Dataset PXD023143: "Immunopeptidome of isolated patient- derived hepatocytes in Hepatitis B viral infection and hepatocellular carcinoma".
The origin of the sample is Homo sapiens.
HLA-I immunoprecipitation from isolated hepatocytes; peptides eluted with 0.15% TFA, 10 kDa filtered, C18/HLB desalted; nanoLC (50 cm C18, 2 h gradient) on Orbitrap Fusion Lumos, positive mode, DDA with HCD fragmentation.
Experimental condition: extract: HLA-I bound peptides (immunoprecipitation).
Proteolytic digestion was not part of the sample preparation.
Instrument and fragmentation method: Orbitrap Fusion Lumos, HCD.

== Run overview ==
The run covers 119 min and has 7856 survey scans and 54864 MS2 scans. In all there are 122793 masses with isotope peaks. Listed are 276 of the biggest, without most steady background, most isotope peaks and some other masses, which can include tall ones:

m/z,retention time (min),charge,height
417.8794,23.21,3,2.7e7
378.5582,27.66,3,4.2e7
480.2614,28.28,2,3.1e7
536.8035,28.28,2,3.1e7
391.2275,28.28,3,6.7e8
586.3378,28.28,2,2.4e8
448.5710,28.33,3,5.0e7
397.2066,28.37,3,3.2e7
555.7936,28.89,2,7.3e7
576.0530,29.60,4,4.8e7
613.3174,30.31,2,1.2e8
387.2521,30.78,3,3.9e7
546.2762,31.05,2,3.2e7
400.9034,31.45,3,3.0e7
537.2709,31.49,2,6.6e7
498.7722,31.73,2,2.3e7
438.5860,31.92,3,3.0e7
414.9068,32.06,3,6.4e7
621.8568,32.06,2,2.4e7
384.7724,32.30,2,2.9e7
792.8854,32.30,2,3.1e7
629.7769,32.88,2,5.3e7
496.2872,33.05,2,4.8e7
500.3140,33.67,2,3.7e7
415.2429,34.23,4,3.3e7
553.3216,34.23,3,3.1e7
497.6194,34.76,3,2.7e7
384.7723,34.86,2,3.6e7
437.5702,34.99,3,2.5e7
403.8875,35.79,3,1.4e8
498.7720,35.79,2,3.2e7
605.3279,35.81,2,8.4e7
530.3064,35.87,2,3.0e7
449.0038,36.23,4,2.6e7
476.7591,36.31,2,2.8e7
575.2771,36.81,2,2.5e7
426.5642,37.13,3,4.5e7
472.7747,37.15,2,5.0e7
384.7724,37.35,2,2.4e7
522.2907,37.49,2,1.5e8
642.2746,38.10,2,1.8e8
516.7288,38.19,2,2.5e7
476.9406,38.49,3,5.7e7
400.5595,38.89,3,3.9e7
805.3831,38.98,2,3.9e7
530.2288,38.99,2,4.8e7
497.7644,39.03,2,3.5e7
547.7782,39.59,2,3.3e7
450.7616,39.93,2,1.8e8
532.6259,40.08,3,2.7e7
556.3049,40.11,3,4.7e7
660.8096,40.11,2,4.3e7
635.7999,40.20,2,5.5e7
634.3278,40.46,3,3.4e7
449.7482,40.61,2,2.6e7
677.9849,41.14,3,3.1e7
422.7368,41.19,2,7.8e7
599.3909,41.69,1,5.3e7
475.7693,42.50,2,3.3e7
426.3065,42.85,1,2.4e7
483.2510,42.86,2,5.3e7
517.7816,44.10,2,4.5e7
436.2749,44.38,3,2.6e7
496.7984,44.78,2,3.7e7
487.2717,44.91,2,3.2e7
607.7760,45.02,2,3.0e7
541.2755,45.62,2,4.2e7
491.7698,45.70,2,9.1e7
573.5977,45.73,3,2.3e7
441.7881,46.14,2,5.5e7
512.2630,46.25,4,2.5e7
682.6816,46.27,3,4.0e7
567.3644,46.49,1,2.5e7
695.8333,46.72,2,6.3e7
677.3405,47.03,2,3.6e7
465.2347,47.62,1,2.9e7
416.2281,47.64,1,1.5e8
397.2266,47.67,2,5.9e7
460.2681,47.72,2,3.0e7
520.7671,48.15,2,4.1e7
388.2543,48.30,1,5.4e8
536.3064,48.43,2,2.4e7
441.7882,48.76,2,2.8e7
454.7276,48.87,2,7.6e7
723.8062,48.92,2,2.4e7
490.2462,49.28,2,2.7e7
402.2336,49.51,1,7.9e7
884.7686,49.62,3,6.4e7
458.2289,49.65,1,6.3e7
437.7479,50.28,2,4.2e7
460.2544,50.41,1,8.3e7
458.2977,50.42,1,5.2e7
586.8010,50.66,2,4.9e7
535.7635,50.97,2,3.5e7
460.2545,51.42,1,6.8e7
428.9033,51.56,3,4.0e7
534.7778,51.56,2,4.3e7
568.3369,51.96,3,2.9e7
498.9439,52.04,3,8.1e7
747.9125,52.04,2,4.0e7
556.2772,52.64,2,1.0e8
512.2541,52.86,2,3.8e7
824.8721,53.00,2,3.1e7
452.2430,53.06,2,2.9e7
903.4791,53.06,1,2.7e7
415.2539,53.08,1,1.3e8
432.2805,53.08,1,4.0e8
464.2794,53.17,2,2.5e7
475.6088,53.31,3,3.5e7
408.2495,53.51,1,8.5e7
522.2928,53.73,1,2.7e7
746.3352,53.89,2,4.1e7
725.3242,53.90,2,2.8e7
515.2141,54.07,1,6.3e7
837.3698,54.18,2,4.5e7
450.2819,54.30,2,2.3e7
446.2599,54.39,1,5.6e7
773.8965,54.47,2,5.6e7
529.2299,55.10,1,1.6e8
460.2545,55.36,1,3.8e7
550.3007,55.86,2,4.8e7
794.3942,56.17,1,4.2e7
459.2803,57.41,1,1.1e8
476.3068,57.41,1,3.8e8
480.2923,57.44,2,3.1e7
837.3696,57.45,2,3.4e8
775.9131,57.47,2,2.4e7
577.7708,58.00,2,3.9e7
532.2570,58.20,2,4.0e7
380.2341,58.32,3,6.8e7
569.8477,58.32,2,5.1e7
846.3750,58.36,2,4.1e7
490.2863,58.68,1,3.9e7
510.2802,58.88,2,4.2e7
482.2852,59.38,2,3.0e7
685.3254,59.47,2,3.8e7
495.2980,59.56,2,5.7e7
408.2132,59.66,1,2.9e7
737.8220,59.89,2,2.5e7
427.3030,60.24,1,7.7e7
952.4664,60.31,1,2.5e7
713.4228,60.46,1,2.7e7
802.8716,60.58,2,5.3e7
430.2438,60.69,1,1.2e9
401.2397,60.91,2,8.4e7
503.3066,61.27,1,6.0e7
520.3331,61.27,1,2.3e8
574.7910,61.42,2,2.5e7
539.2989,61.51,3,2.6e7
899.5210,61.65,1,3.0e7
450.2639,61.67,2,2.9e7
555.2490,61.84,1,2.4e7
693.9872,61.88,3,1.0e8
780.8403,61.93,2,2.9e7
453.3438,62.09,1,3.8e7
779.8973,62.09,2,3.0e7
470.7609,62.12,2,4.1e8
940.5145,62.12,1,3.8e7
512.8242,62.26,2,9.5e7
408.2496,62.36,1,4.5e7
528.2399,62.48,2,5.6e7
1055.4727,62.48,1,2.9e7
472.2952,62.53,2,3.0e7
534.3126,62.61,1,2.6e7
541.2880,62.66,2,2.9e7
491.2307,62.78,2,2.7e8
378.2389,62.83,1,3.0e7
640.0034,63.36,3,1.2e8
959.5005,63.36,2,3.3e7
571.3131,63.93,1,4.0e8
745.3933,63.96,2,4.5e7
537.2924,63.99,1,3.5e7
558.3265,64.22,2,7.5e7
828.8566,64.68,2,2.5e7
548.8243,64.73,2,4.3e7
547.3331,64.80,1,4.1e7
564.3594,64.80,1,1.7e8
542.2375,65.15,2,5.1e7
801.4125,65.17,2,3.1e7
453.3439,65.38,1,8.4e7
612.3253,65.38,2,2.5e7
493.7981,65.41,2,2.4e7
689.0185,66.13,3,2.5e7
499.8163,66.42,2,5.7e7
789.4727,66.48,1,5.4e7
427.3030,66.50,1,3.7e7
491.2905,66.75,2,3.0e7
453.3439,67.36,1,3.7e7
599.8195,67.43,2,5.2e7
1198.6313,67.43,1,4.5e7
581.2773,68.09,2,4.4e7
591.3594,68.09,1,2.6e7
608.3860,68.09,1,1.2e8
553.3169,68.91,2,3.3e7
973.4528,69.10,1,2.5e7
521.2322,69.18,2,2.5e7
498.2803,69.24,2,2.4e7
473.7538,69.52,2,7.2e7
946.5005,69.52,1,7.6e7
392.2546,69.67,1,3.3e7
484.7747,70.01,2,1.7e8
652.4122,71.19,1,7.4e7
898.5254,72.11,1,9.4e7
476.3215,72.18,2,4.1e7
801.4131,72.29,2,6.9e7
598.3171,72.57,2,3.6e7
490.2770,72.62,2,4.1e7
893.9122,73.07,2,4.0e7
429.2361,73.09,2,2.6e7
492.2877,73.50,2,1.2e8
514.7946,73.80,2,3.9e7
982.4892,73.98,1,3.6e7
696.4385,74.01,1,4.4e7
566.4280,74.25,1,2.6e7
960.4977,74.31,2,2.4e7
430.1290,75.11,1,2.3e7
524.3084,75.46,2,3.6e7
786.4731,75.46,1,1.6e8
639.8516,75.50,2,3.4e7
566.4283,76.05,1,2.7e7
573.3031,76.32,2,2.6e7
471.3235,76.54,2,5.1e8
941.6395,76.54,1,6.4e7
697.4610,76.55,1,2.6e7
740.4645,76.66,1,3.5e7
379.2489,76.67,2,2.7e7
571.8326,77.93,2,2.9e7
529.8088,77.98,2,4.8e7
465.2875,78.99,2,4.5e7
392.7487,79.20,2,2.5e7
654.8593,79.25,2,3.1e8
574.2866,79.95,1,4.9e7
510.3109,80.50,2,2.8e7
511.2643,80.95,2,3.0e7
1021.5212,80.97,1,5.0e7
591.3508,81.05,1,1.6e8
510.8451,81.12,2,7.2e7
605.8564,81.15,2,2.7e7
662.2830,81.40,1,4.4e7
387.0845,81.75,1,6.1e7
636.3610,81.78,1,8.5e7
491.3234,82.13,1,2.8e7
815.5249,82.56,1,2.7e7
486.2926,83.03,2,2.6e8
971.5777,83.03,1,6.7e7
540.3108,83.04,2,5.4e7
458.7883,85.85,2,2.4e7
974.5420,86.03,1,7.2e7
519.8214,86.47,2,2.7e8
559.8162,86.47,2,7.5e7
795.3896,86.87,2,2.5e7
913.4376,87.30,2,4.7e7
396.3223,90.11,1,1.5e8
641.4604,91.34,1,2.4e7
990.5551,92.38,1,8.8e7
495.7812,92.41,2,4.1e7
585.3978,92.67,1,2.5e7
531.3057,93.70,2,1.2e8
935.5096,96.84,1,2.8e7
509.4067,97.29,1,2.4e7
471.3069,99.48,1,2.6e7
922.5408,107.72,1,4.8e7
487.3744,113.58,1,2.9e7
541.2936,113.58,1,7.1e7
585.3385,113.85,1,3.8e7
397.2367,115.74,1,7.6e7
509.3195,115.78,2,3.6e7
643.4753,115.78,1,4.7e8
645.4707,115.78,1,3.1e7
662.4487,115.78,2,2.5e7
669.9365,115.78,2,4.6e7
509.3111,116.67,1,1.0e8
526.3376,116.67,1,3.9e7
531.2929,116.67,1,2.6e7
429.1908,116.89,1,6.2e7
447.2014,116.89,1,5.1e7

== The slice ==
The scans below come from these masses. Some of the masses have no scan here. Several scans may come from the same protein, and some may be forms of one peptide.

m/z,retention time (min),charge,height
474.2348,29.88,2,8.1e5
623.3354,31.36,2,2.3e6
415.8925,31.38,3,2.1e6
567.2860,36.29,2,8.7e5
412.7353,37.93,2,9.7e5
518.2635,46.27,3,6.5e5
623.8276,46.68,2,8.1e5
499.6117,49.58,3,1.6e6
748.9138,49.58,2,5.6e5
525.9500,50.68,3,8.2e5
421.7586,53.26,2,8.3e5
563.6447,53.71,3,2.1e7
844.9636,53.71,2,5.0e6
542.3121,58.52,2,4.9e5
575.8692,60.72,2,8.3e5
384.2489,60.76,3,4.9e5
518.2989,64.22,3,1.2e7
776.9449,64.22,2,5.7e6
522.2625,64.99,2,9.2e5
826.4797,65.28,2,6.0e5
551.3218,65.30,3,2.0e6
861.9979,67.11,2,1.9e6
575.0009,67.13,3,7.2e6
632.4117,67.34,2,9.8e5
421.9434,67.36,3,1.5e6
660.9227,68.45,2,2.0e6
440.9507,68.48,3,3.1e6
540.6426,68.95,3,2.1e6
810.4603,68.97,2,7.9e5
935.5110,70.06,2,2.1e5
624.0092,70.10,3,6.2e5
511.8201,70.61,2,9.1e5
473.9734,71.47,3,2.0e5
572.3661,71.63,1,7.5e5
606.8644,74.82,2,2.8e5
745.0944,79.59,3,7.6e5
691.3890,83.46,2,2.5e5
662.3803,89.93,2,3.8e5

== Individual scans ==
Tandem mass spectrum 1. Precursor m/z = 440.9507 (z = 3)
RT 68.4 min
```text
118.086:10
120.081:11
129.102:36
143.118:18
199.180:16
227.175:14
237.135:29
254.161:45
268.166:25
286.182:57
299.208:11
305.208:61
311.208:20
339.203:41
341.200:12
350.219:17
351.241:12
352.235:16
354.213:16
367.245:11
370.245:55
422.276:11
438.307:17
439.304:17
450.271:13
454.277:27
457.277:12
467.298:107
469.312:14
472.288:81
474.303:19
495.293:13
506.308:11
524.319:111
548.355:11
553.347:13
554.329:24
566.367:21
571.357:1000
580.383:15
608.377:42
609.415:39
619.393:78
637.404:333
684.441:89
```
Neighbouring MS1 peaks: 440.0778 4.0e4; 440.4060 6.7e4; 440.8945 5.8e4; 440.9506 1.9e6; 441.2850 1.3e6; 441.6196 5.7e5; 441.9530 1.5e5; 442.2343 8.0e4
Ions assigned: 118.09 y_1 +V | 474.30 y_4 +RIS | 571.36 y_5 +P | 286.18 y_5^2 | 684.44 y_6 +I | 299.21 b_3 +GLK | 370.25 b_4 +A | 467.30 b_5 +P | 524.32 b_6 +G | 637.40 b_7 +I | 457.28 y_4-NH3 | 553.35 y_5-H2O | 554.33 y_5-NH3 | 352.24 b_4-H2O | 450.27 b_5-NH3 | 506.31 b_6-H2O | 619.39 b_7-H2O | 143.12 a_2 | 439.30 a_5 | 199.18 internal-II-CO | 227.18 internal-II | 254.16 internal-PR | 268.17 internal-PGI | 339.20 internal-APGI | 354.21 internal-KAPG | 367.25 internal-IPR | 454.28 internal-PRIS
Proposed peptides:
1) GLKAPGIIPRISV [99%]
Protein: ATP synthase F(1) complex subunit alpha, mitochondrial (ATP5F1A, P25705)

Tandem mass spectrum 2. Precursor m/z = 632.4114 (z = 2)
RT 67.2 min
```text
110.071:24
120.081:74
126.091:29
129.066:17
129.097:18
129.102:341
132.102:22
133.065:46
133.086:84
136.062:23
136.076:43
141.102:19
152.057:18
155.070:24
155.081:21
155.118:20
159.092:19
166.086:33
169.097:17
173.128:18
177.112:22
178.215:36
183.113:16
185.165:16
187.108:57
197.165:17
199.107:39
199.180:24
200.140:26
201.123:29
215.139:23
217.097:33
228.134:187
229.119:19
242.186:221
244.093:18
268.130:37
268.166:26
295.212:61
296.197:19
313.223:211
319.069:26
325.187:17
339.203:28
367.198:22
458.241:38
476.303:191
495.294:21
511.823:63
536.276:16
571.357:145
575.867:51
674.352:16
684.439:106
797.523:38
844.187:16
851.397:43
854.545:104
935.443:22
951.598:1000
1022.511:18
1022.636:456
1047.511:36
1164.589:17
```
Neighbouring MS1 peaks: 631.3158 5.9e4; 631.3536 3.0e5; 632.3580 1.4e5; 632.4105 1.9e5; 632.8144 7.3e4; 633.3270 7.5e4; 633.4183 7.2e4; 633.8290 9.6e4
Against scan 1, the neutral mass is about 57.02 Da lighter. The peaks in common include scan 1's y_5 and y_6. Shifted by that mass: scan 1's b_3 to 242.19 (b_2 here), b_4 to 313.22 (b_3 here).
Ions assigned: 571.36 y_5 | 684.44 y_6 +I | 797.52 y_7 +I | 854.55 y_8 +G | 951.60 y_9 +P | 476.30 y_9^2 | 1022.64 y_10 +A | 511.82 y_10^2 | 575.87 y_11^2 +K | 242.19 b_2 +LK | 313.22 b_3 +A | 187.11 y_2-H2O | 295.21 b_3-H2O | 296.20 b_3-NH3 | 141.10 internal-AP-CO | 155.08 internal-PG | 169.10 internal-AP | 173.13 internal-IS-CO | 183.11 internal-IS-H2O | 200.14 internal-KA | 201.12 internal-IS | 268.17 internal-PGI | 339.20 internal-APGI
Proposed peptides:
1) LKAPGIIPRISV [99%]
Protein: ATP synthase F(1) complex subunit alpha, mitochondrial (ATP5F1A, P25705)

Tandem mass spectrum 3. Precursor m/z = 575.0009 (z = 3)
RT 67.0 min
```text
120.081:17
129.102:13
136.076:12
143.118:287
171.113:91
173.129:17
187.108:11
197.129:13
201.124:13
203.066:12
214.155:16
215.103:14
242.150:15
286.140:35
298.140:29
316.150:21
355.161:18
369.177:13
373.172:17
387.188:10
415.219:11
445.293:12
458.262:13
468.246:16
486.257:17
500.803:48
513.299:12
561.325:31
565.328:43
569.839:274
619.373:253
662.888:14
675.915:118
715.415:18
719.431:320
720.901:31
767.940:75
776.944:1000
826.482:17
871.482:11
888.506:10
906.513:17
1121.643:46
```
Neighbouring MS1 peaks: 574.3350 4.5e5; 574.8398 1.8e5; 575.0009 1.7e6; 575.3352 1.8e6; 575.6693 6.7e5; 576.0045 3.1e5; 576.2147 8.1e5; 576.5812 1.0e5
Ions assigned: 715.42 y_6 | 569.84 y_10^2 | 619.37 y_11^2 +V | 675.92 y_12^2 +L | 719.43 y_13^2 +S | 776.94 y_14^2 +D | 826.48 y_15^2 +V | 171.11 b_2 +AV | 286.14 b_3 +D | 373.17 b_4 +S | 486.26 b_5 +L | 513.30 y_4-NH3 | 1121.64 y_10-NH3 | 561.33 y_10-NH3^2 | 767.94 y_14-H2O^2 | 355.16 b_4-H2O | 468.25 b_5-H2O | 143.12 a_2 | 458.26 a_5 | 173.13 internal-SL-CO | 187.11 internal-VD-CO | 197.13 internal-VP | 201.12 internal-SL | 203.07 internal-DS | 215.10 internal-VD | 298.14 internal-DSL-H2O | 316.15 internal-DSL | 415.22 internal-VDSL
Proposed peptides:
1) AVDSLVPIGRGQRELI [90%]
Protein: ATP synthase F(1) complex subunit alpha, mitochondrial (ATP5F1A, P25705)

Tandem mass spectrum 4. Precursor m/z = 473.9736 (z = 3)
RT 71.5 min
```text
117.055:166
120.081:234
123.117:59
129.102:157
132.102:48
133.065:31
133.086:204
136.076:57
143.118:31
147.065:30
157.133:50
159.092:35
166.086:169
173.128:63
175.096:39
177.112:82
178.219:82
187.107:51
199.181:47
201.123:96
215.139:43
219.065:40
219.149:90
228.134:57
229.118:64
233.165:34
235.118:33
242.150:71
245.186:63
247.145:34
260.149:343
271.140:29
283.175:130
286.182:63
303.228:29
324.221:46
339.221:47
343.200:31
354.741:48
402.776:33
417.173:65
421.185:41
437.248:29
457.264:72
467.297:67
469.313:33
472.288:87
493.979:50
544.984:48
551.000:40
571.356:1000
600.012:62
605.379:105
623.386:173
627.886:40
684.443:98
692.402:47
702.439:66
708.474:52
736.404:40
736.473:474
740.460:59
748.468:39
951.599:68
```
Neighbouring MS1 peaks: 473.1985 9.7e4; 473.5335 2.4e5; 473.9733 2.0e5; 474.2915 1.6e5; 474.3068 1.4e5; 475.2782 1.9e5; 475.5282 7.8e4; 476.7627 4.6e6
Compared with scan 1, this peptide measures about 99.07 Da heavier. Shared peaks include scan 1's y_5, y_5^2 and y_6. Moved by the same mass: scan 1's b_4 to 469.31 (b_5 here), b_6 to 623.39 (b_7 here), b_7 to 736.47 (b_8 here).
Ions assigned: 571.36 y_5 | 286.18 y_5^2 | 684.44 y_6 +I | 951.60 y_9 +PGI | 469.31 b_5 | 623.39 b_7 +PG | 736.47 b_8 +I | 187.11 y_2-H2O | 467.30 y_9-H2O^2 | 605.38 b_7-H2O | 129.10 a_2 | 708.47 a_8
Proposed peptides:
1) VGLKAPGIIPRISV [90%]
Protein: ATP synthase F(1) complex subunit alpha, mitochondrial (ATP5F1A, P25705)

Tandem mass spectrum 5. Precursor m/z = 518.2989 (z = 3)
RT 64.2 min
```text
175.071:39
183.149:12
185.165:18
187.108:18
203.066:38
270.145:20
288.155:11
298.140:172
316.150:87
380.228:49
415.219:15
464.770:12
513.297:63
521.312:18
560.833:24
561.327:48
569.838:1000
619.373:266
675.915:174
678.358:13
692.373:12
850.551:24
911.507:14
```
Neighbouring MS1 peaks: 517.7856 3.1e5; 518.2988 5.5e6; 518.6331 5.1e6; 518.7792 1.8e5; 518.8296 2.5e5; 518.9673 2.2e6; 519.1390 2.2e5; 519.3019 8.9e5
Relative to scan 3, this peptide measures about 170.11 Da lighter. Recurring here: that scan's y_10^2, y_11^2 and y_12^2. Moved by the same mass: that scan's b_4 to 203.07 (b_2 here), b_5 to 316.15 (b_3 here).
Ions assigned: 464.77 y_8^2 | 521.31 y_9^2 +I | 569.84 y_10^2 +P | 619.37 y_11^2 +V | 675.92 y_12^2 +L | 203.07 b_2 +DS | 316.15 b_3 +L | 415.22 b_4 +V | 911.51 y_8-NH3 | 560.83 y_10-H2O^2 | 561.33 y_10-NH3^2 | 298.14 b_3-H2O | 175.07 a_2 | 288.16 a_3
Proposed peptides:
1) DSLVPIGRGQRELI [90%]
Protein: ATP synthase F(1) complex subunit alpha, mitochondrial (ATP5F1A, P25705)

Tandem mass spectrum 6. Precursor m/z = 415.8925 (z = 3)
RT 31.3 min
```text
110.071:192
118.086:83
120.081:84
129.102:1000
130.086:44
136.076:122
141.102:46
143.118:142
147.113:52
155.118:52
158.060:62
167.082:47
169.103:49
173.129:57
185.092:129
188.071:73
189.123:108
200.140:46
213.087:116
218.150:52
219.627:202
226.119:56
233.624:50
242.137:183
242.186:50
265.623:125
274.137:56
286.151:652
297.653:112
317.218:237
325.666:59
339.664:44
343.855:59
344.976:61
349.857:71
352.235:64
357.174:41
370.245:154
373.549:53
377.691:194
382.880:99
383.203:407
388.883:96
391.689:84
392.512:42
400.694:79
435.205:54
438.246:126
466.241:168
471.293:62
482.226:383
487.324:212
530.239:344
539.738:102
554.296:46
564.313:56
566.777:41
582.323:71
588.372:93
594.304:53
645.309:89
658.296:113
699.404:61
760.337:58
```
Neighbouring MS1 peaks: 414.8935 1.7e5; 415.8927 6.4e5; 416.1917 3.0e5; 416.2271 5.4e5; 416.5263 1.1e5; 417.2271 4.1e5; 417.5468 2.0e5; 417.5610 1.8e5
Ions assigned: 118.09 y_1 +V | 189.12 y_2 +A | 317.22 y_3 +K | 487.32 y_5 +GI | 588.37 y_6 +T | 286.15 b_2 +RE | 383.20 b_3 +P | 530.24 b_4 +M(ox) | 265.62 b_4^2 | 658.30 b_5 +Q | 699.40 y_7-NH3 | 466.24 b_4-CH4SO | 594.30 b_5-CH4SO | 370.25 internal-GIKA
Proposed peptides:
1) REPM(ox)QTGIKAV [99%]
Protein: ATP synthase F(1) complex subunit alpha, mitochondrial (ATP5F1A, P25705)

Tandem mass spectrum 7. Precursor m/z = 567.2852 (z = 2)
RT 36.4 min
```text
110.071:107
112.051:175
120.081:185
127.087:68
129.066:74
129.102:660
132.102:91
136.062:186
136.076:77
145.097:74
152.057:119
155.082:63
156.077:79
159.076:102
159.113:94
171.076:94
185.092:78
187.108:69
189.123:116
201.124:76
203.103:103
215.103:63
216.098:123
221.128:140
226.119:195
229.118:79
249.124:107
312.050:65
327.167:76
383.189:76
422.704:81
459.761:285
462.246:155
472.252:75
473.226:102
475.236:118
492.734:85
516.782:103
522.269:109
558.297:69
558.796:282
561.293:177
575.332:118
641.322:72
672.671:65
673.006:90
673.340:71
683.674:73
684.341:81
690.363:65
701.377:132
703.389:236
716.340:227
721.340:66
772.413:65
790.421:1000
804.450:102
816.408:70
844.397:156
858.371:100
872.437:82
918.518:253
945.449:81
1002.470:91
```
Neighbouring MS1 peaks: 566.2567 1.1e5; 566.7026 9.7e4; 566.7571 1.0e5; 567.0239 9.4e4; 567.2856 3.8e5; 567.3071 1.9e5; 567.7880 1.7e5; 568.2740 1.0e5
Ions assigned: 132.10 y_1 +I | 189.12 y_2 +G | 187.11 b_2 +SV | 472.25 b_4 +RE | 716.34 b_6 +PM(ox) | 844.40 b_7 +Q | 422.70 b_7^2 | 945.45 b_8 +T | 473.23 b_8^2 | 1002.47 b_9 +G | 492.73 b_9-H2O^2 | 159.11 a_2 | 816.41 a_7
Proposed peptides:
1) SVREPM(ox)QTGI [90%]
Protein: ATP synthase F(1) complex subunit alpha, mitochondrial (ATP5F1A, P25705)
Probably co-isolated: TNKSQIRTW (2+), giving 216.10 b_2 | 462.25 y_3 | 575.33 y_4 | 703.39 y_5 | 790.42 y_6 | 918.52 y_7

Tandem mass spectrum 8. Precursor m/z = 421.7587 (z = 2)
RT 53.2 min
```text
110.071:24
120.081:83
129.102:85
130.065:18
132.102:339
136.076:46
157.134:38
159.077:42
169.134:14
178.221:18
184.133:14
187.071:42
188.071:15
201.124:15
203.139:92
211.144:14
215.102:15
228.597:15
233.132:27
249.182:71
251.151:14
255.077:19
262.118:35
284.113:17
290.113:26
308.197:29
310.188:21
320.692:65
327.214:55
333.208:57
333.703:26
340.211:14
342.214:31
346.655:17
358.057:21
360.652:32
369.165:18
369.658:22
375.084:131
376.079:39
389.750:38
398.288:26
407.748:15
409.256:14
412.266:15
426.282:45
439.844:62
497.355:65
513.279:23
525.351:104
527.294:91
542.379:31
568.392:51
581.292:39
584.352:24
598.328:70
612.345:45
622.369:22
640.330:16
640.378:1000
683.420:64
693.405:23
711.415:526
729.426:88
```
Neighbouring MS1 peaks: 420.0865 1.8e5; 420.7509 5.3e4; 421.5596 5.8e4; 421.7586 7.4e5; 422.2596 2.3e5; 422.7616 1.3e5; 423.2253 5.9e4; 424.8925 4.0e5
Ions assigned: 132.10 y_1 +L | 203.14 y_2 +A | 729.43 y_7 | 327.21 b_3 +LGR | 426.28 b_4 +V | 525.35 b_5 +V | 640.38 b_6 +D | 320.69 b_6^2 | 711.42 b_7 +A | 310.19 b_3-NH3 | 409.26 b_4-NH3 | 622.37 b_6-H2O | 693.41 b_7-H2O | 398.29 a_4 | 497.36 a_5 | 683.42 a_7 | 159.08 internal-DA-CO | 187.07 internal-DA | 215.10 internal-VD | 412.27 internal-GRVV
Proposed peptides:
1) LGRVVDAL [95%]
Protein: ATP synthase F(1) complex subunit alpha, mitochondrial (ATP5F1A, P25705)

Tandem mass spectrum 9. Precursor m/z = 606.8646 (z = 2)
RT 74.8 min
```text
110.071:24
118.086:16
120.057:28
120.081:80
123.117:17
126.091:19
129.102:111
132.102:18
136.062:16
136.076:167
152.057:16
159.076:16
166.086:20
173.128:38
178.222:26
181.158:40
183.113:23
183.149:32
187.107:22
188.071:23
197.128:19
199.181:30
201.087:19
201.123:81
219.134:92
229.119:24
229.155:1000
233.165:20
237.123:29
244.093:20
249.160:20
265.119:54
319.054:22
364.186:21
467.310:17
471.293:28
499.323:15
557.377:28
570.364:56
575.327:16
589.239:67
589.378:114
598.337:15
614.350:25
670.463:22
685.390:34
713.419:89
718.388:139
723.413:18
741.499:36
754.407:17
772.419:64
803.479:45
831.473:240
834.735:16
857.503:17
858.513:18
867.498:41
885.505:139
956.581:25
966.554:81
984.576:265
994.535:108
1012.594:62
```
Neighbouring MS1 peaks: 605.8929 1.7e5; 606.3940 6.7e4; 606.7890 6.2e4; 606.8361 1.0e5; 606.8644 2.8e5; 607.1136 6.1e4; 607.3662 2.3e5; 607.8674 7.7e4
Ions assigned: 132.10 y_1 +I | 229.16 y_2 +P | 159.08 b_2 +TG | 471.29 b_5 +IKA | 570.36 b_6 +V | 685.39 b_7 +D | 772.42 b_8 +S | 885.51 b_9 +L | 984.58 b_10 +V | 754.41 b_8-H2O | 867.50 b_9-H2O | 966.55 b_10-H2O | 956.58 a_10 | 173.13 internal-SL-CO | 183.11 internal-SL-H2O | 197.13 internal-VP | 201.12 internal-SL
Proposed peptides:
1) TGIKAVDSLVPI [99%]
Protein: ATP synthase F(1) complex subunit alpha, mitochondrial (ATP5F1A, P25705)

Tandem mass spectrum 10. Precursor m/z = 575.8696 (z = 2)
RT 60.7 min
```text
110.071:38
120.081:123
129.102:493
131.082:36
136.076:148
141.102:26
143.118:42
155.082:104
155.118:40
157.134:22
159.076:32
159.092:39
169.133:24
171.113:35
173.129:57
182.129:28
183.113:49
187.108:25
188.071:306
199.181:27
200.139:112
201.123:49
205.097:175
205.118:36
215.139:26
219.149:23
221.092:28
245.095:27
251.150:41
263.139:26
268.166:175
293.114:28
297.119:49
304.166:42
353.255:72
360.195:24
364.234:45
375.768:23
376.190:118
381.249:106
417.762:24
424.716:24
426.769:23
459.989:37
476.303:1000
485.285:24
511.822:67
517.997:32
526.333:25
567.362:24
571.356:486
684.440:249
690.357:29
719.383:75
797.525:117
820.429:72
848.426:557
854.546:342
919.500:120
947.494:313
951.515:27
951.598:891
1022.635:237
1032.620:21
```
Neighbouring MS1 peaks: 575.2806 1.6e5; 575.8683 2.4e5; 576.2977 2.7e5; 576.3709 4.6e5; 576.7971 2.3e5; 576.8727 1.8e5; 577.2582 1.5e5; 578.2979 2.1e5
Against scan 2, this peptide measures about 113.08 Da lighter. The peaks in common include scan 2's y_5, y_6, y_7, y_8, y_9, y_9^2, y_10 and y_10^2. Moved by the same mass: that scan's b_3 to 200.14 (b_2 here).
Ions assigned: 205.12 y_2 +SV | 571.36 y_5 +PRI | 684.44 y_6 +I | 797.53 y_7 +I | 854.55 y_8 +G | 951.60 y_9 +P | 476.30 y_9^2 | 1022.64 y_10 +A | 511.82 y_10^2 | 200.14 b_2 +KA | 187.11 y_2-H2O | 182.13 b_2-H2O | 183.11 b_2-NH3 | 143.12 internal-GI-CO | 155.08 internal-PG | 171.11 internal-GI | 173.13 internal-IS-CO | 201.12 internal-IS | 268.17 internal-PGI | 381.25 internal-PGII
Proposed peptides:
1) KAPGIIPRISV [99%]
Protein: ATP synthase F(1) complex subunit alpha, mitochondrial (ATP5F1A, P25705)

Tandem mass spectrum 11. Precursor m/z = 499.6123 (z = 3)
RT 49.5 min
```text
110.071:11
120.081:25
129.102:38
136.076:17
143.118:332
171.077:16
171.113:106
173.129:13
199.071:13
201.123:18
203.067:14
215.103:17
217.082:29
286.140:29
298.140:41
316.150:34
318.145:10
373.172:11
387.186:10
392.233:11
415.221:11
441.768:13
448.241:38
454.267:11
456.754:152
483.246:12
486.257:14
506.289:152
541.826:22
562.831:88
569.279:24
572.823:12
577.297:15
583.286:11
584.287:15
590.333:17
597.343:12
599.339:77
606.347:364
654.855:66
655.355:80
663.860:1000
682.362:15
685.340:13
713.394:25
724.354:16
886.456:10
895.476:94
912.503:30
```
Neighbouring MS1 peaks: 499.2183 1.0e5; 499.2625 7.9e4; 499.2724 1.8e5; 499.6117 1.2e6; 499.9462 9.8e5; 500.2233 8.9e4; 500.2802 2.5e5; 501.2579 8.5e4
Relative to scan 3, this peptide measures about 226.17 Da lighter. Recurring here: scan 3's b_2, b_3, b_4 and b_5. Shifted by that mass, divided by the ion's charge: scan 3's y_10^2 to 456.75 (y_8^2 here), y_11^2 to 506.29 (y_9^2 here), y_12^2 to 562.83 (y_10^2 here), y_13^2 to 606.35 (y_11^2 here), y_14^2 to 663.86 (y_12^2 here).
Ions assigned: 912.50 y_8 | 456.75 y_8^2 | 506.29 y_9^2 +V | 562.83 y_10^2 +L | 606.35 y_11^2 +S | 663.86 y_12^2 +D | 713.39 y_13^2 +V | 171.11 b_2 +AV | 286.14 b_3 +D | 373.17 b_4 +S | 486.26 b_5 +L | 685.34 y_6-NH3 | 895.48 y_8-NH3 | 448.24 y_8-NH3^2 | 654.86 y_12-H2O^2 | 143.12 a_2 | 173.13 internal-SL-CO | 201.12 internal-SL | 203.07 internal-DS | 215.10 internal-VD | 298.14 internal-DSL-H2O | 316.15 internal-DSL | 415.22 internal-VDSL | 655.36 y_12-H2O^2 iso1
Proposed peptides:
1) AVDSLVPIGRGQRE [99%]
Protein: ATP synthase F(1) complex subunit alpha, mitochondrial (ATP5F1A, P25705)

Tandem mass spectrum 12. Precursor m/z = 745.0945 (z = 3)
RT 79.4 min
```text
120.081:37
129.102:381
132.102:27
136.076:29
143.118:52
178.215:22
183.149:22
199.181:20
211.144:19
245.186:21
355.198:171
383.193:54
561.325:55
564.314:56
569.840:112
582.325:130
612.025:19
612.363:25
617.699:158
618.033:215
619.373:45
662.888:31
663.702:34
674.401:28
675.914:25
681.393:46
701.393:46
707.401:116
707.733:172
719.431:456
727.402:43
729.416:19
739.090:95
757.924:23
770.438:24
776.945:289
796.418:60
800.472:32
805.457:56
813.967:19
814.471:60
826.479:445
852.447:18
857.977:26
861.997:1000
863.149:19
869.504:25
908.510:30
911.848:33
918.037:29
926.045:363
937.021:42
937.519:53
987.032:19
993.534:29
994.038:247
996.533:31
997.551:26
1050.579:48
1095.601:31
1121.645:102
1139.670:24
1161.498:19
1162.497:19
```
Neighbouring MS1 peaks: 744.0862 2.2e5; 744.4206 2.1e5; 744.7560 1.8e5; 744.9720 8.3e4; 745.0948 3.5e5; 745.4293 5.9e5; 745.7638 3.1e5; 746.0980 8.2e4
Against scan 3, the neutral mass is about 510.28 Da heavier. The peaks in common include scan 3's y_10^2, y_11^2, y_12^2, y_13^2, y_14^2 and y_15^2. Moved by the same mass: scan 3's b_2 to 681.39 (b_7 here), b_3 to 796.42 (b_8 here), b_5 to 996.53 (b_10 here).
Ions assigned: 132.10 y_1 +I | 245.19 y_2 +L | 569.84 y_10^2 | 619.37 y_11^2 +V | 675.91 y_12^2 +L | 719.43 y_13^2 +S | 776.95 y_14^2 +D | 826.48 y_15^2 +V | 862.00 y_16^2 +A | 926.05 y_17^2 +K | 674.40 y_19^3 +GI | 383.19 b_4 | 582.33 b_6 +KA | 681.39 b_7 +V | 796.42 b_8 +D | 996.53 b_10 +SL | 1095.60 b_11 +V | 1121.65 y_10-NH3 | 561.33 y_10-NH3^2 | 564.31 b_6-H2O | 355.20 a_4 | 739.09 precursor-H2O^3 | 183.15 internal-PI-CO | 211.14 internal-PI
Proposed peptides:
1) (pyro)-QTGIKAVDSLVPIGRGQRELI [99%]
Protein: ATP synthase F(1) complex subunit alpha, mitochondrial (ATP5F1A, P25705)

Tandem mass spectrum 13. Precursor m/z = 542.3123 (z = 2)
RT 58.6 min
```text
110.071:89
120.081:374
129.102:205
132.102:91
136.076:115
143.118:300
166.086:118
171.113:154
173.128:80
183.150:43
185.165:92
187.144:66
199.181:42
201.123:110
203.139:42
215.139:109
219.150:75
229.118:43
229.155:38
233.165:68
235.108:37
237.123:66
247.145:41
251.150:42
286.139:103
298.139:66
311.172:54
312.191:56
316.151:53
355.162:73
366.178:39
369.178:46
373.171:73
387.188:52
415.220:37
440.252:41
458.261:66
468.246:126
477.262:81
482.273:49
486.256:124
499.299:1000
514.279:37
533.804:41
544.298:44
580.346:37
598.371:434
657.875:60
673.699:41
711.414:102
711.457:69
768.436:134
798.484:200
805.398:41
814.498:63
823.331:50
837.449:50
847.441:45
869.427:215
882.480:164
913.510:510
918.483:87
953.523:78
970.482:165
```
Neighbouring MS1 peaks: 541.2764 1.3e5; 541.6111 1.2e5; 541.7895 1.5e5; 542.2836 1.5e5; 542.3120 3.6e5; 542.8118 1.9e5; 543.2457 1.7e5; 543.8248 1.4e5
Relative to scan 11, this peptide measures about 413.21 Da lighter. The peaks in common include scan 11's b_2, b_3, b_4 and b_5. Moved by the same mass: scan 11's y_8 to 499.30 (y_5 here).
Ions assigned: 499.30 y_5 | 598.37 y_6 +V | 711.46 y_7 +L | 798.48 y_8 +S | 913.51 y_9 +D | 171.11 b_2 +AV | 286.14 b_3 +D | 373.17 b_4 +S | 486.26 b_5 +L | 482.27 y_5-NH3 | 355.16 b_4-H2O | 468.25 b_5-H2O | 143.12 a_2 | 458.26 a_5 | 173.13 internal-SL-CO | 201.12 internal-SL | 298.14 internal-DSL-H2O | 316.15 internal-DSL | 415.22 internal-VDSL
Proposed peptides:
1) AVDSLVPIGRG [99%]
Protein: ATP synthase F(1) complex subunit alpha, mitochondrial (ATP5F1A, P25705)

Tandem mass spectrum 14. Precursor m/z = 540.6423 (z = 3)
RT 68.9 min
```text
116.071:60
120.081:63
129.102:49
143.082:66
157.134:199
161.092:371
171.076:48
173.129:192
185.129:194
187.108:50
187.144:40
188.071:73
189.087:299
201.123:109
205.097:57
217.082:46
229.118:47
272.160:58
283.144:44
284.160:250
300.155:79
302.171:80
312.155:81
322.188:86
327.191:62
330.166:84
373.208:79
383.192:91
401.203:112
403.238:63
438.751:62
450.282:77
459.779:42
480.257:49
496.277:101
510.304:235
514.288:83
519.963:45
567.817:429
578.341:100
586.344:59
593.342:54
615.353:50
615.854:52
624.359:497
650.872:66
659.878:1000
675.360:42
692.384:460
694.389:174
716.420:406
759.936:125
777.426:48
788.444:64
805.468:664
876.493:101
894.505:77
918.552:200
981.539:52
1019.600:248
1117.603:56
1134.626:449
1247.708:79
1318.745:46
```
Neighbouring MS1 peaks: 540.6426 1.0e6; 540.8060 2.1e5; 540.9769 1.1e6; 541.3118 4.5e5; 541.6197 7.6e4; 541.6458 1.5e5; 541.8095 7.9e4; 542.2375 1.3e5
Ions assigned: 322.19 y_2 +RF | 450.28 y_3 +K | 578.34 y_4 +Q | 692.38 y_5 +N | 805.47 y_6 +I | 403.24 y_6^2 | 918.55 y_7 +I | 459.78 y_7^2 | 1019.60 y_8 +T | 510.30 y_8^2 | 1134.63 y_9 +D | 567.82 y_9^2 | 1247.71 y_10 +I | 624.36 y_10^2 | 1318.75 y_11 +A | 659.88 y_11^2 | 716.42 y_12^2 +I | 759.94 y_13^2 +S | 189.09 b_2 +TS | 302.17 b_3 +I | 373.21 b_4 +A | 675.36 y_5-NH3 | 788.44 y_6-NH3 | 1117.60 y_9-NH3 | 615.35 y_10-H2O^2 | 650.87 y_11-H2O^2 | 171.08 b_2-H2O | 284.16 b_3-H2O | 161.09 a_2 | 157.13 internal-IA-CO | 173.13 internal-SI-CO | 185.13 internal-IA | 201.12 internal-SI | 217.08 internal-DT | 229.12 internal-ID | 272.16 internal-SIA | 300.16 internal-AID | 312.16 internal-IDT-H2O | 330.17 internal-IDT | 401.20 internal-AIDT | 120.08 Imm-F | 615.85 y_10-H2O^2 iso1
Proposed peptides:
1) TSIAIDTIINQKRF [99%]
Protein: ATP synthase F(1) complex subunit alpha, mitochondrial (ATP5F1A, P25705)

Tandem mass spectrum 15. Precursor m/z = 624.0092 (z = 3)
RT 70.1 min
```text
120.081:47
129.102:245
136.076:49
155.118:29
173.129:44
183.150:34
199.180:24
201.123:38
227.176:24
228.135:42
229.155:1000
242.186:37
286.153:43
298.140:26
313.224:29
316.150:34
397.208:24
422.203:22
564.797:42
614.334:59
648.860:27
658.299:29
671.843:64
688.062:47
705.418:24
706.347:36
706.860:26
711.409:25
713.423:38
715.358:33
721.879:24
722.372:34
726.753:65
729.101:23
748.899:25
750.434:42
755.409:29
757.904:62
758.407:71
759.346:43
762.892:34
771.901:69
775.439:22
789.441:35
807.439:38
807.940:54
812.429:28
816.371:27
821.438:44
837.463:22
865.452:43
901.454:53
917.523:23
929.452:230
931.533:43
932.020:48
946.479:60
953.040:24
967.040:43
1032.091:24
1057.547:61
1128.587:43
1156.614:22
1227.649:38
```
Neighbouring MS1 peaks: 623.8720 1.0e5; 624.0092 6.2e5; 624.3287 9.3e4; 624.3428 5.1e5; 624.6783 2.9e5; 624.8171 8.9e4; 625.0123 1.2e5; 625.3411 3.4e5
Compared with scan 9, the neutral mass is about 657.29 Da heavier. Shared peaks include scan 9's y_2. Shifted by that mass: scan 9's b_2 to 816.37 (b_7 here), b_5 to 1128.59 (b_10 here), b_6 to 1227.65 (b_11 here).
Ions assigned: 229.16 y_2 +PI | 286.15 b_2 +RE | 658.30 b_5 +PM(ox)Q | 759.35 b_6 +T | 816.37 b_7 +G | 929.45 b_8 +I | 1057.55 b_9 +K | 1128.59 b_10 +A | 564.80 b_10^2 | 1227.65 b_11 +V | 614.33 b_11^2 | 671.84 b_12^2 +D | 715.36 b_13^2 +S | 771.90 b_14^2 +L | 821.44 b_15^2 +V | 865.45 b_8-CH4SO | 706.35 b_13-H2O^2 | 762.89 b_14-H2O^2 | 812.43 b_15-H2O^2 | 901.45 a_8 | 173.13 internal-SL-CO | 201.12 internal-SL | 242.19 internal-IK | 298.14 internal-DSL-H2O | 313.22 internal-IKA | 316.15 internal-DSL
Proposed peptides:
1) REPM(ox)QTGIKAVDSLVPI [99%]
Protein: ATP synthase F(1) complex subunit alpha, mitochondrial (ATP5F1A, P25705)

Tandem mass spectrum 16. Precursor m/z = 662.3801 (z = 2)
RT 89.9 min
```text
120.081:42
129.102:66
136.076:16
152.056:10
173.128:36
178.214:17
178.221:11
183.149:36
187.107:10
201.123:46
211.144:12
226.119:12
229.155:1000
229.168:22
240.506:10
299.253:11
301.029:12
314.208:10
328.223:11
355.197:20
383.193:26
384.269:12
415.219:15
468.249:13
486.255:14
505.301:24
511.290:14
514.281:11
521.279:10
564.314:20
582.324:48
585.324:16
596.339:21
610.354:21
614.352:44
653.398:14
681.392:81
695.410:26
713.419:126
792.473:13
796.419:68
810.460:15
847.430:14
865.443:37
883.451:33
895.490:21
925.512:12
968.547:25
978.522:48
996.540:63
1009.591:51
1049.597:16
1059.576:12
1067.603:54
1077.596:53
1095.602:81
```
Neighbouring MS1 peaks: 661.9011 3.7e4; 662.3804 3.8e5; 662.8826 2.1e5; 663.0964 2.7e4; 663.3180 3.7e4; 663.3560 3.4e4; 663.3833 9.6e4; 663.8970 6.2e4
Relative to scan 12, the neutral mass is about 909.52 Da lighter. The peaks in common include scan 12's b_4, b_6, b_7, b_8, b_10 and b_11.
Ions assigned: 229.16 y_2 +PI | 328.22 y_3 +V | 383.19 b_4 | 511.29 b_5 +K | 582.32 b_6 +A | 681.39 b_7 +V | 796.42 b_8 +D | 883.45 b_9 +S | 996.54 b_10 +L | 1095.60 b_11 +V | 211.14 y_2-H2O | 564.31 b_6-H2O | 865.44 b_9-H2O | 978.52 b_10-H2O | 1077.60 b_11-H2O | 355.20 a_4 | 653.40 a_7 | 968.55 a_10 | 1067.60 a_11 | 173.13 internal-SL-CO | 201.12 internal-SL | 415.22 internal-VDSL
Proposed peptides:
1) (pyro)-QTGIKAVDSLVPI [99%]
Protein: ATP synthase F(1) complex subunit alpha, mitochondrial (ATP5F1A, P25705)

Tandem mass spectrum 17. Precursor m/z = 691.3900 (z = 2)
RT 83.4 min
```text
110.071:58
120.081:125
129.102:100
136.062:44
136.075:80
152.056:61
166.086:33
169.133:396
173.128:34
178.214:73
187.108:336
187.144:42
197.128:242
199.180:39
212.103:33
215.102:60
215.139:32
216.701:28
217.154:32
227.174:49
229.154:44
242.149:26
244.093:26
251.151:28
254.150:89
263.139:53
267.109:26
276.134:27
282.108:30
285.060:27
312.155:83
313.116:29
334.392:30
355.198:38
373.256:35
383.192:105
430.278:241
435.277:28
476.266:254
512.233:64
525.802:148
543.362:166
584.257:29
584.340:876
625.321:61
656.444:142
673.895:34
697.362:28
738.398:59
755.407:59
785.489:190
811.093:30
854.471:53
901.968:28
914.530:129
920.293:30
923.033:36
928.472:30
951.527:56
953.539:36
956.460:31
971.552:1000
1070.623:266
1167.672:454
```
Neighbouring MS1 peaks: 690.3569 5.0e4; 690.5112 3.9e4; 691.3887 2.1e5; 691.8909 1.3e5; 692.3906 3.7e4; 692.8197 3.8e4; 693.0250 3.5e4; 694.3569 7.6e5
Ions assigned: 217.15 y_2 +VV | 373.26 y_3 +R | 430.28 y_4 +G | 543.36 y_5 +L | 656.44 y_6 +L | 785.49 y_7 +E | 914.53 y_8 +E | 971.55 y_9 +G | 1070.62 y_10 +V | 1167.67 y_11 +P | 584.34 y_11^2 | 215.10 b_2 +DV | 312.16 b_3 +P | 953.54 y_9-H2O | 187.11 a_2 | 169.13 internal-VP-CO | 197.13 internal-VP | 199.18 internal-LL-CO | 227.17 internal-LL | 254.15 internal-PVG | 383.19 internal-PVGE | 512.23 internal-PVGEE | 625.32 internal-PVGEEL
Proposed peptides:
1) DVPVGEELLGRVV [99%]
Protein: ATP synthase F(1) complex subunit alpha, mitochondrial (ATP5F1A, P25705)

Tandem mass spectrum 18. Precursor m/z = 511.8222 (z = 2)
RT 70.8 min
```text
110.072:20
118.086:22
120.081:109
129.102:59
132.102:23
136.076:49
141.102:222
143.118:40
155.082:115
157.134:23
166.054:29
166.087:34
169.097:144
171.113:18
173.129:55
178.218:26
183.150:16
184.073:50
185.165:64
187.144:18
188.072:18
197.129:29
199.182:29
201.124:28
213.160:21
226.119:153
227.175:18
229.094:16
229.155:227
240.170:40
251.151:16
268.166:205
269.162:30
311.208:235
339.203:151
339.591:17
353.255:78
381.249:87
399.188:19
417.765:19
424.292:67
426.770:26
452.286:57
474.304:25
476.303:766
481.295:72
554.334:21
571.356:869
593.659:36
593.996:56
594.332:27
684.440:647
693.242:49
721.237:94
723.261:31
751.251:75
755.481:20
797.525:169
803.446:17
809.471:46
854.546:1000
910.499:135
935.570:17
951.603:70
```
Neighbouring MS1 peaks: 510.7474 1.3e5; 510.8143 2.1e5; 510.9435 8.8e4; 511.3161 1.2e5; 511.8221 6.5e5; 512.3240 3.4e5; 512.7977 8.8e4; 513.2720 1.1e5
Relative to scan 10, the neutral mass is about 128.09 Da lighter. Shared peaks include that scan's y_5, y_6, y_7, y_8, y_9 and y_9^2.
Ions assigned: 118.09 y_1 +V | 474.30 y_4 +RIS | 571.36 y_5 +P | 684.44 y_6 +I | 797.53 y_7 +I | 854.55 y_8 +G | 951.60 y_9 +P | 476.30 y_9^2 | 169.10 b_2 +AP | 226.12 b_3 +G | 339.20 b_4 +I | 452.29 b_5 +I | 554.33 y_5-NH3 | 141.10 a_2 | 311.21 a_4 | 424.29 a_5 | 143.12 internal-GI-CO | 155.08 internal-PG | 171.11 internal-GI | 173.13 internal-IS-CO | 199.18 internal-II-CO | 201.12 internal-IS | 227.18 internal-II | 268.17 internal-PGI | 381.25 internal-PGII
Proposed peptides:
1) APGIIPRISV [99%]
Protein: ATP synthase F(1) complex subunit alpha, mitochondrial (ATP5F1A, P25705)

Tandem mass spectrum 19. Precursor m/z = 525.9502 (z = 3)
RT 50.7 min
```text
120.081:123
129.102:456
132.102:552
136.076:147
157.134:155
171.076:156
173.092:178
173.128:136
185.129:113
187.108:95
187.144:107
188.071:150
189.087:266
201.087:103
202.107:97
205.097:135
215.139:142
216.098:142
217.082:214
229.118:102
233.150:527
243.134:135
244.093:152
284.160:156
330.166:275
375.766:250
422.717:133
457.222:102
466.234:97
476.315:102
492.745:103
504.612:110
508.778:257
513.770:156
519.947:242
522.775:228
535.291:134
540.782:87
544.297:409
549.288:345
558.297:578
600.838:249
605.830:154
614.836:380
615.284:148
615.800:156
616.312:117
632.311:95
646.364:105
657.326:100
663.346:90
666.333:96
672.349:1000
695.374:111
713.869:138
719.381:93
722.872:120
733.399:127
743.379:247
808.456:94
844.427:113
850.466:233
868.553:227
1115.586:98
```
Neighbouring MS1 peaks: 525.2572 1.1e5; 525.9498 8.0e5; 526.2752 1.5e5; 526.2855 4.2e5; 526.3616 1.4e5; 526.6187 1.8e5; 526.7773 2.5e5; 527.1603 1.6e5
Ions assigned: 132.10 y_1 +I | 233.15 y_2 +T | 615.28 b_6 | 743.38 b_7 +K | 844.43 b_8 +T | 422.72 b_8^2 | 466.23 b_9^2 +S | 522.78 b_10^2 +I | 1115.59 b_11 +A | 558.30 b_11^2 | 614.84 b_12^2 +I | 672.35 b_13^2 +D | 722.87 b_14^2 +T | 215.14 y_2-H2O | 330.17 y_3-H2O | 513.77 b_10-H2O^2 | 549.29 b_11-H2O^2 | 605.83 b_12-H2O^2 | 663.35 b_13-H2O^2 | 713.87 b_14-H2O^2 | 519.95 precursor-H2O^3 | 157.13 internal-IA-CO | 171.08 internal-TS-H2O | 185.13 internal-IA | 189.09 internal-TS | 217.08 internal-DT | 229.12 internal-ID
Proposed peptides:
1) GDRQTGKTSIAIDTI [99%]
Protein: ATP synthase F(1) complex subunit alpha, mitochondrial (ATP5F1A, P25705)

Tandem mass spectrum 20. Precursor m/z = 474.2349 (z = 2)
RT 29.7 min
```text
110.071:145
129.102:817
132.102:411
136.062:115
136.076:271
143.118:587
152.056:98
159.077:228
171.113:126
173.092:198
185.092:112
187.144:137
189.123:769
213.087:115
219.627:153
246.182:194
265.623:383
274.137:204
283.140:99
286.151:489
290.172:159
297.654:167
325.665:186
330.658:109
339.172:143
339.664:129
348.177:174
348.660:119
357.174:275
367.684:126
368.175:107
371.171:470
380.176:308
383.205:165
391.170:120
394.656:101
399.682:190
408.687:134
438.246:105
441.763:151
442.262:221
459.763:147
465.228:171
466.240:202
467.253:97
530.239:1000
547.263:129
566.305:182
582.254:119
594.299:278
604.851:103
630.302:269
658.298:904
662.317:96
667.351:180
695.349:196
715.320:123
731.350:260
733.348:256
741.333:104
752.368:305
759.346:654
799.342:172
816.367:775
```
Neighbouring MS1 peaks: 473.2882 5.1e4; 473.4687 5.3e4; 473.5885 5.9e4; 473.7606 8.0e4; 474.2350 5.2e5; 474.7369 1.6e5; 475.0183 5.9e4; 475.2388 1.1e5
Against scan 7, the neutral mass is about 186.10 Da lighter. Shared peaks include that scan's y_1 and y_2. Shifted by that mass, divided by the ion's charge: that scan's b_4 to 286.15 (b_2 here), b_6 to 530.24 (b_4 here), b_7 to 658.30 (b_5 here), b_8 to 759.35 (b_6 here), b_8^2 to 380.18 (b_6^2 here).
Ions assigned: 132.10 y_1 +I | 189.12 y_2 +G | 290.17 y_3 +T | 662.32 y_6 +PM(ox)Q | 286.15 b_2 +RE | 383.21 b_3 +P | 530.24 b_4 +M(ox) | 265.62 b_4^2 | 658.30 b_5 +Q | 759.35 b_6 +T | 380.18 b_6^2 | 816.37 b_7 +G | 408.69 b_7^2 | 171.11 y_2-H2O | 466.24 b_4-CH4SO | 594.30 b_5-CH4SO | 695.35 b_6-CH4SO | 741.33 b_6-H2O | 371.17 b_6-H2O^2 | 752.37 b_7-CH4SO | 799.34 b_7-NH3 | 399.68 b_7-H2O^2 | 630.30 a_5 | 731.35 a_6 | 465.23 precursor-H2O^2 | 159.08 internal-TG
Proposed peptides:
1) REPM(ox)QTGI [99%]
Protein: ATP synthase F(1) complex subunit alpha, mitochondrial (ATP5F1A, P25705)

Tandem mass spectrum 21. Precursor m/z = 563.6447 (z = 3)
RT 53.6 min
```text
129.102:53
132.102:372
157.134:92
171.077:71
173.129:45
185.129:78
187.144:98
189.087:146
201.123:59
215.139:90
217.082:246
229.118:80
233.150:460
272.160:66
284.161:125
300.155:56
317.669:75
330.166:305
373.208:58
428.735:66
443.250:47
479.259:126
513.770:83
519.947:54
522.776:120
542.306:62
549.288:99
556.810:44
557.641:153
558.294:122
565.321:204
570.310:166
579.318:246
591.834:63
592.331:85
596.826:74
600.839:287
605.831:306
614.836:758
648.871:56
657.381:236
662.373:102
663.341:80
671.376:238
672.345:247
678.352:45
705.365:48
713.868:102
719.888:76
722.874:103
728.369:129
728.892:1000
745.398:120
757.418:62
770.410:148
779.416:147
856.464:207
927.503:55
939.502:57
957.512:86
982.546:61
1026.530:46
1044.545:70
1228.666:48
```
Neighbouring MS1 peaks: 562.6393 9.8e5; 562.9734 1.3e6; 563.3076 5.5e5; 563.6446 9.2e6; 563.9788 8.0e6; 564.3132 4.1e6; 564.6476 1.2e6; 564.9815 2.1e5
Relative to scan 19, the neutral mass is about 113.08 Da heavier. Recurring here: scan 19's y_1 and y_2. Moved by the same mass, divided by the ion's charge: that scan's b_6 to 728.37 (b_7 here), b_7 to 856.46 (b_8 here), b_8 to 957.51 (b_9 here), b_8^2 to 479.26 (b_9^2 here), b_9^2 to 522.78 (b_10^2 here).
Ions assigned: 132.10 y_1 +I | 233.15 y_2 +T | 728.37 b_7 | 856.46 b_8 +K | 428.74 b_8^2 | 957.51 b_9 +T | 479.26 b_9^2 | 1044.55 b_10 +S | 522.78 b_10^2 | 579.32 b_11^2 +I | 1228.67 b_12 +A | 614.84 b_12^2 | 671.38 b_13^2 +I | 728.89 b_14^2 +D | 779.42 b_15^2 +T | 215.14 y_2-H2O | 330.17 y_3-H2O | 443.25 y_4-H2O | 939.50 b_9-H2O | 1026.53 b_10-H2O | 513.77 b_10-H2O^2 | 605.83 b_12-H2O^2 | 662.37 b_13-H2O^2 | 719.89 b_14-H2O^2 | 770.41 b_15-H2O^2 | 557.64 precursor-H2O^3 | 157.13 internal-IA-CO | 171.08 internal-TS-H2O | 173.13 internal-SI-CO | 185.13 internal-IA | 189.09 internal-TS | 201.12 internal-SI | 217.08 internal-DT | 229.12 internal-ID | 272.16 internal-SIA | 300.16 internal-AID | 373.21 internal-TSIA
Proposed peptides:
1) IGDRQTGKTSIAIDTI [99%]
Protein: ATP synthase F(1) complex subunit alpha, mitochondrial (ATP5F1A, P25705)

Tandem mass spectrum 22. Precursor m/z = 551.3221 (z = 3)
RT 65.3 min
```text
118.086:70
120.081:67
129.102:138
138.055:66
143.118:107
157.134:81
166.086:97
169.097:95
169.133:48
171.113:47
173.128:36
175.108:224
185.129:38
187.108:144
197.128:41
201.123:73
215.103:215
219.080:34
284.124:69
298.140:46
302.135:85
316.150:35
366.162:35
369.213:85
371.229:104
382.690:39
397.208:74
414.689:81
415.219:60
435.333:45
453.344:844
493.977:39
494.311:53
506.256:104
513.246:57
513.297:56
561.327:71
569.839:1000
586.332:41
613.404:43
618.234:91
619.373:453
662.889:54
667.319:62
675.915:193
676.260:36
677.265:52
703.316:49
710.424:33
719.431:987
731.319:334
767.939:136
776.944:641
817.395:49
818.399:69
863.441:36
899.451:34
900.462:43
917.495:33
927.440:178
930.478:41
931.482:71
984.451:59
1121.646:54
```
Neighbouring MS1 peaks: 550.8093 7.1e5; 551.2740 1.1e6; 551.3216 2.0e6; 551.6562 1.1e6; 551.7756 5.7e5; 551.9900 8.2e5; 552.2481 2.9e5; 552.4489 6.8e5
Compared with scan 3, this peptide measures about 71.04 Da lighter. Shared peaks include scan 3's y_10^2, y_11^2, y_12^2, y_13^2 and y_14^2. Shifted by that mass: that scan's b_3 to 215.10 (b_2 here), b_4 to 302.14 (b_3 here), b_5 to 415.22 (b_4 here).
Ions assigned: 569.84 y_10^2 | 619.37 y_11^2 +V | 675.92 y_12^2 +L | 719.43 y_13^2 +S | 776.94 y_14^2 +D | 215.10 b_2 +VD | 302.14 b_3 +S | 415.22 b_4 +L | 1121.65 y_10-NH3 | 561.33 y_10-NH3^2 | 710.42 y_13-H2O^2 | 767.94 y_14-H2O^2 | 284.12 b_3-H2O | 397.21 b_4-H2O | 187.11 a_2 | 143.12 internal-IG-CO | 169.13 internal-VP-CO | 171.11 internal-IG | 173.13 internal-SL-CO | 197.13 internal-VP | 201.12 internal-SL | 298.14 internal-DSL-H2O | 316.15 internal-DSL
Proposed peptides:
1) VDSLVPIGRGQRELI [90%]
Protein: ATP synthase F(1) complex subunit alpha, mitochondrial (ATP5F1A, P25705)

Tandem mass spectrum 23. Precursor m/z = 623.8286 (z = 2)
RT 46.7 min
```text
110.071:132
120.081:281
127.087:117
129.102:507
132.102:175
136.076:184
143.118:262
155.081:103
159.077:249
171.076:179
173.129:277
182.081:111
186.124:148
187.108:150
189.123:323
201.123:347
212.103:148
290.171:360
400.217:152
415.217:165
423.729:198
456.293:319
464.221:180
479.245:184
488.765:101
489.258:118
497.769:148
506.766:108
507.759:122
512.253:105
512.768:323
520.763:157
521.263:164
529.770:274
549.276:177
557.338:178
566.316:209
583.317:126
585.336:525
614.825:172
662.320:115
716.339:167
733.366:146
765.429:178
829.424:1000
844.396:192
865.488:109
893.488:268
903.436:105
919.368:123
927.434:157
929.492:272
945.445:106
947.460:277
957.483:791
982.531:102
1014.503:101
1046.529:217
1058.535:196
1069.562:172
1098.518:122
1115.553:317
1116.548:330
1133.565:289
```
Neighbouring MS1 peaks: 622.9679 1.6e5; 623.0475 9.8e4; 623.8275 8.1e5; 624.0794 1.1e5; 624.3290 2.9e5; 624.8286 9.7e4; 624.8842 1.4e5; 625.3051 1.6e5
Relative to scan 7, the neutral mass is about 113.09 Da heavier. The peaks in common include that scan's y_1 and y_2. Shifted by that mass, divided by the ion's charge: scan 7's b_4 to 585.34 (b_5 here), b_6 to 829.42 (b_7 here), b_7 to 957.48 (b_8 here), b_7^2 to 479.25 (b_8^2 here), b_8 to 1058.54 (b_9 here).
Ions assigned: 132.10 y_1 +I | 189.12 y_2 +G | 290.17 y_3 +T | 662.32 y_6 +PM(ox)Q | 947.46 y_8 +RE | 1046.53 y_9 +V | 1133.57 y_10 +S | 201.12 b_2 +IS | 456.29 b_4 +VR | 585.34 b_5 +E | 829.42 b_7 +PM(ox) | 415.22 b_7^2 | 957.48 b_8 +Q | 479.25 b_8^2 | 1058.54 b_9 +T | 529.77 b_9^2 | 1115.55 b_10 +G | 400.22 y_4-H2O | 982.53 y_9-CH4SO | 1069.56 y_10-CH4SO | 765.43 b_7-CH4SO | 893.49 b_8-CH4SO | 520.76 b_9-H2O^2 | 1098.52 b_10-NH3 | 549.28 b_10-H2O^2 | 173.13 a_2 | 557.34 a_5 | 929.49 a_8 | 614.83 precursor-H2O^2 | 159.08 internal-TG | 187.11 internal-SV | 521.26 b_9-H2O^2 iso1 | 1116.55 b_10 iso1
Proposed peptides:
1) ISVREPM(ox)QTGI [99%]
Protein: ATP synthase F(1) complex subunit alpha, mitochondrial (ATP5F1A, P25705)

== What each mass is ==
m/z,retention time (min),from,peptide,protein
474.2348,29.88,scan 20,REPM(ox)QTGI,ATP5F1A
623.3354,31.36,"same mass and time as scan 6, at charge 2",REPM(ox)QTGIKAV,ATP5F1A
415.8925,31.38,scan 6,REPM(ox)QTGIKAV,ATP5F1A
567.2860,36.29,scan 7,SVREPM(ox)QTGI,ATP5F1A
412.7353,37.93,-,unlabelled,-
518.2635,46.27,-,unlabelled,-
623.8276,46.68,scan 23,ISVREPM(ox)QTGI,ATP5F1A
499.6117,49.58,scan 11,AVDSLVPIGRGQRE,ATP5F1A
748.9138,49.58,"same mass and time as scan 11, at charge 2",AVDSLVPIGRGQRE,ATP5F1A
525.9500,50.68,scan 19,GDRQTGKTSIAIDTI,ATP5F1A
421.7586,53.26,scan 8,LGRVVDAL,ATP5F1A
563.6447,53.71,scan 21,IGDRQTGKTSIAIDTI,ATP5F1A
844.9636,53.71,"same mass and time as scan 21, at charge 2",IGDRQTGKTSIAIDTI,ATP5F1A
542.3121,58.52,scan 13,AVDSLVPIGRG,ATP5F1A
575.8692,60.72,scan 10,KAPGIIPRISV,ATP5F1A
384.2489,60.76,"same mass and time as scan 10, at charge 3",KAPGIIPRISV,ATP5F1A
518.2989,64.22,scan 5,DSLVPIGRGQRELI,ATP5F1A
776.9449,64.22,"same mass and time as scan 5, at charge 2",DSLVPIGRGQRELI,ATP5F1A
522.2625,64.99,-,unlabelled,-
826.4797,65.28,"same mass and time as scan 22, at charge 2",VDSLVPIGRGQRELI,ATP5F1A
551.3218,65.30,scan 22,VDSLVPIGRGQRELI,ATP5F1A
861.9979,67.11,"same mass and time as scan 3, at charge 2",AVDSLVPIGRGQRELI,ATP5F1A
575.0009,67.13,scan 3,AVDSLVPIGRGQRELI,ATP5F1A
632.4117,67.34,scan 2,LKAPGIIPRISV,ATP5F1A
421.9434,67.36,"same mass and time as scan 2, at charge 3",LKAPGIIPRISV,ATP5F1A
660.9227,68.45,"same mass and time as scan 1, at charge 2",GLKAPGIIPRISV,ATP5F1A
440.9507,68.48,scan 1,GLKAPGIIPRISV,ATP5F1A
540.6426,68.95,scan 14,TSIAIDTIINQKRF,ATP5F1A
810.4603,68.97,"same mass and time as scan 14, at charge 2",TSIAIDTIINQKRF,ATP5F1A
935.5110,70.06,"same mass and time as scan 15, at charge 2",REPM(ox)QTGIKAVDSLVPI,ATP5F1A
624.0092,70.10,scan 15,REPM(ox)QTGIKAVDSLVPI,ATP5F1A
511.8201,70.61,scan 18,APGIIPRISV,ATP5F1A
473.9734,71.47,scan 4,VGLKAPGIIPRISV,ATP5F1A
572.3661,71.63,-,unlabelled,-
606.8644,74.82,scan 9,TGIKAVDSLVPI,ATP5F1A
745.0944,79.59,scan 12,(pyro)-QTGIKAVDSLVPIGRGQRELI,ATP5F1A
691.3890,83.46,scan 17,DVPVGEELLGRVV,ATP5F1A
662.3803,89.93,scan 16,(pyro)-QTGIKAVDSLVPI,ATP5F1A

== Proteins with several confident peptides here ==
- Scans 1, 2, 3, 4, 5, 6, 7, 8, 9, 10, 11, 12, 13, 14, 15, 16, 17, 18, 19, 20, 21, 22 and 23: 23 peptides of ATP synthase F(1) complex subunit alpha, mitochondrial (ATP5F1A, P25705). These scans cover residues 139-154 and 172-232 of its 553 residues.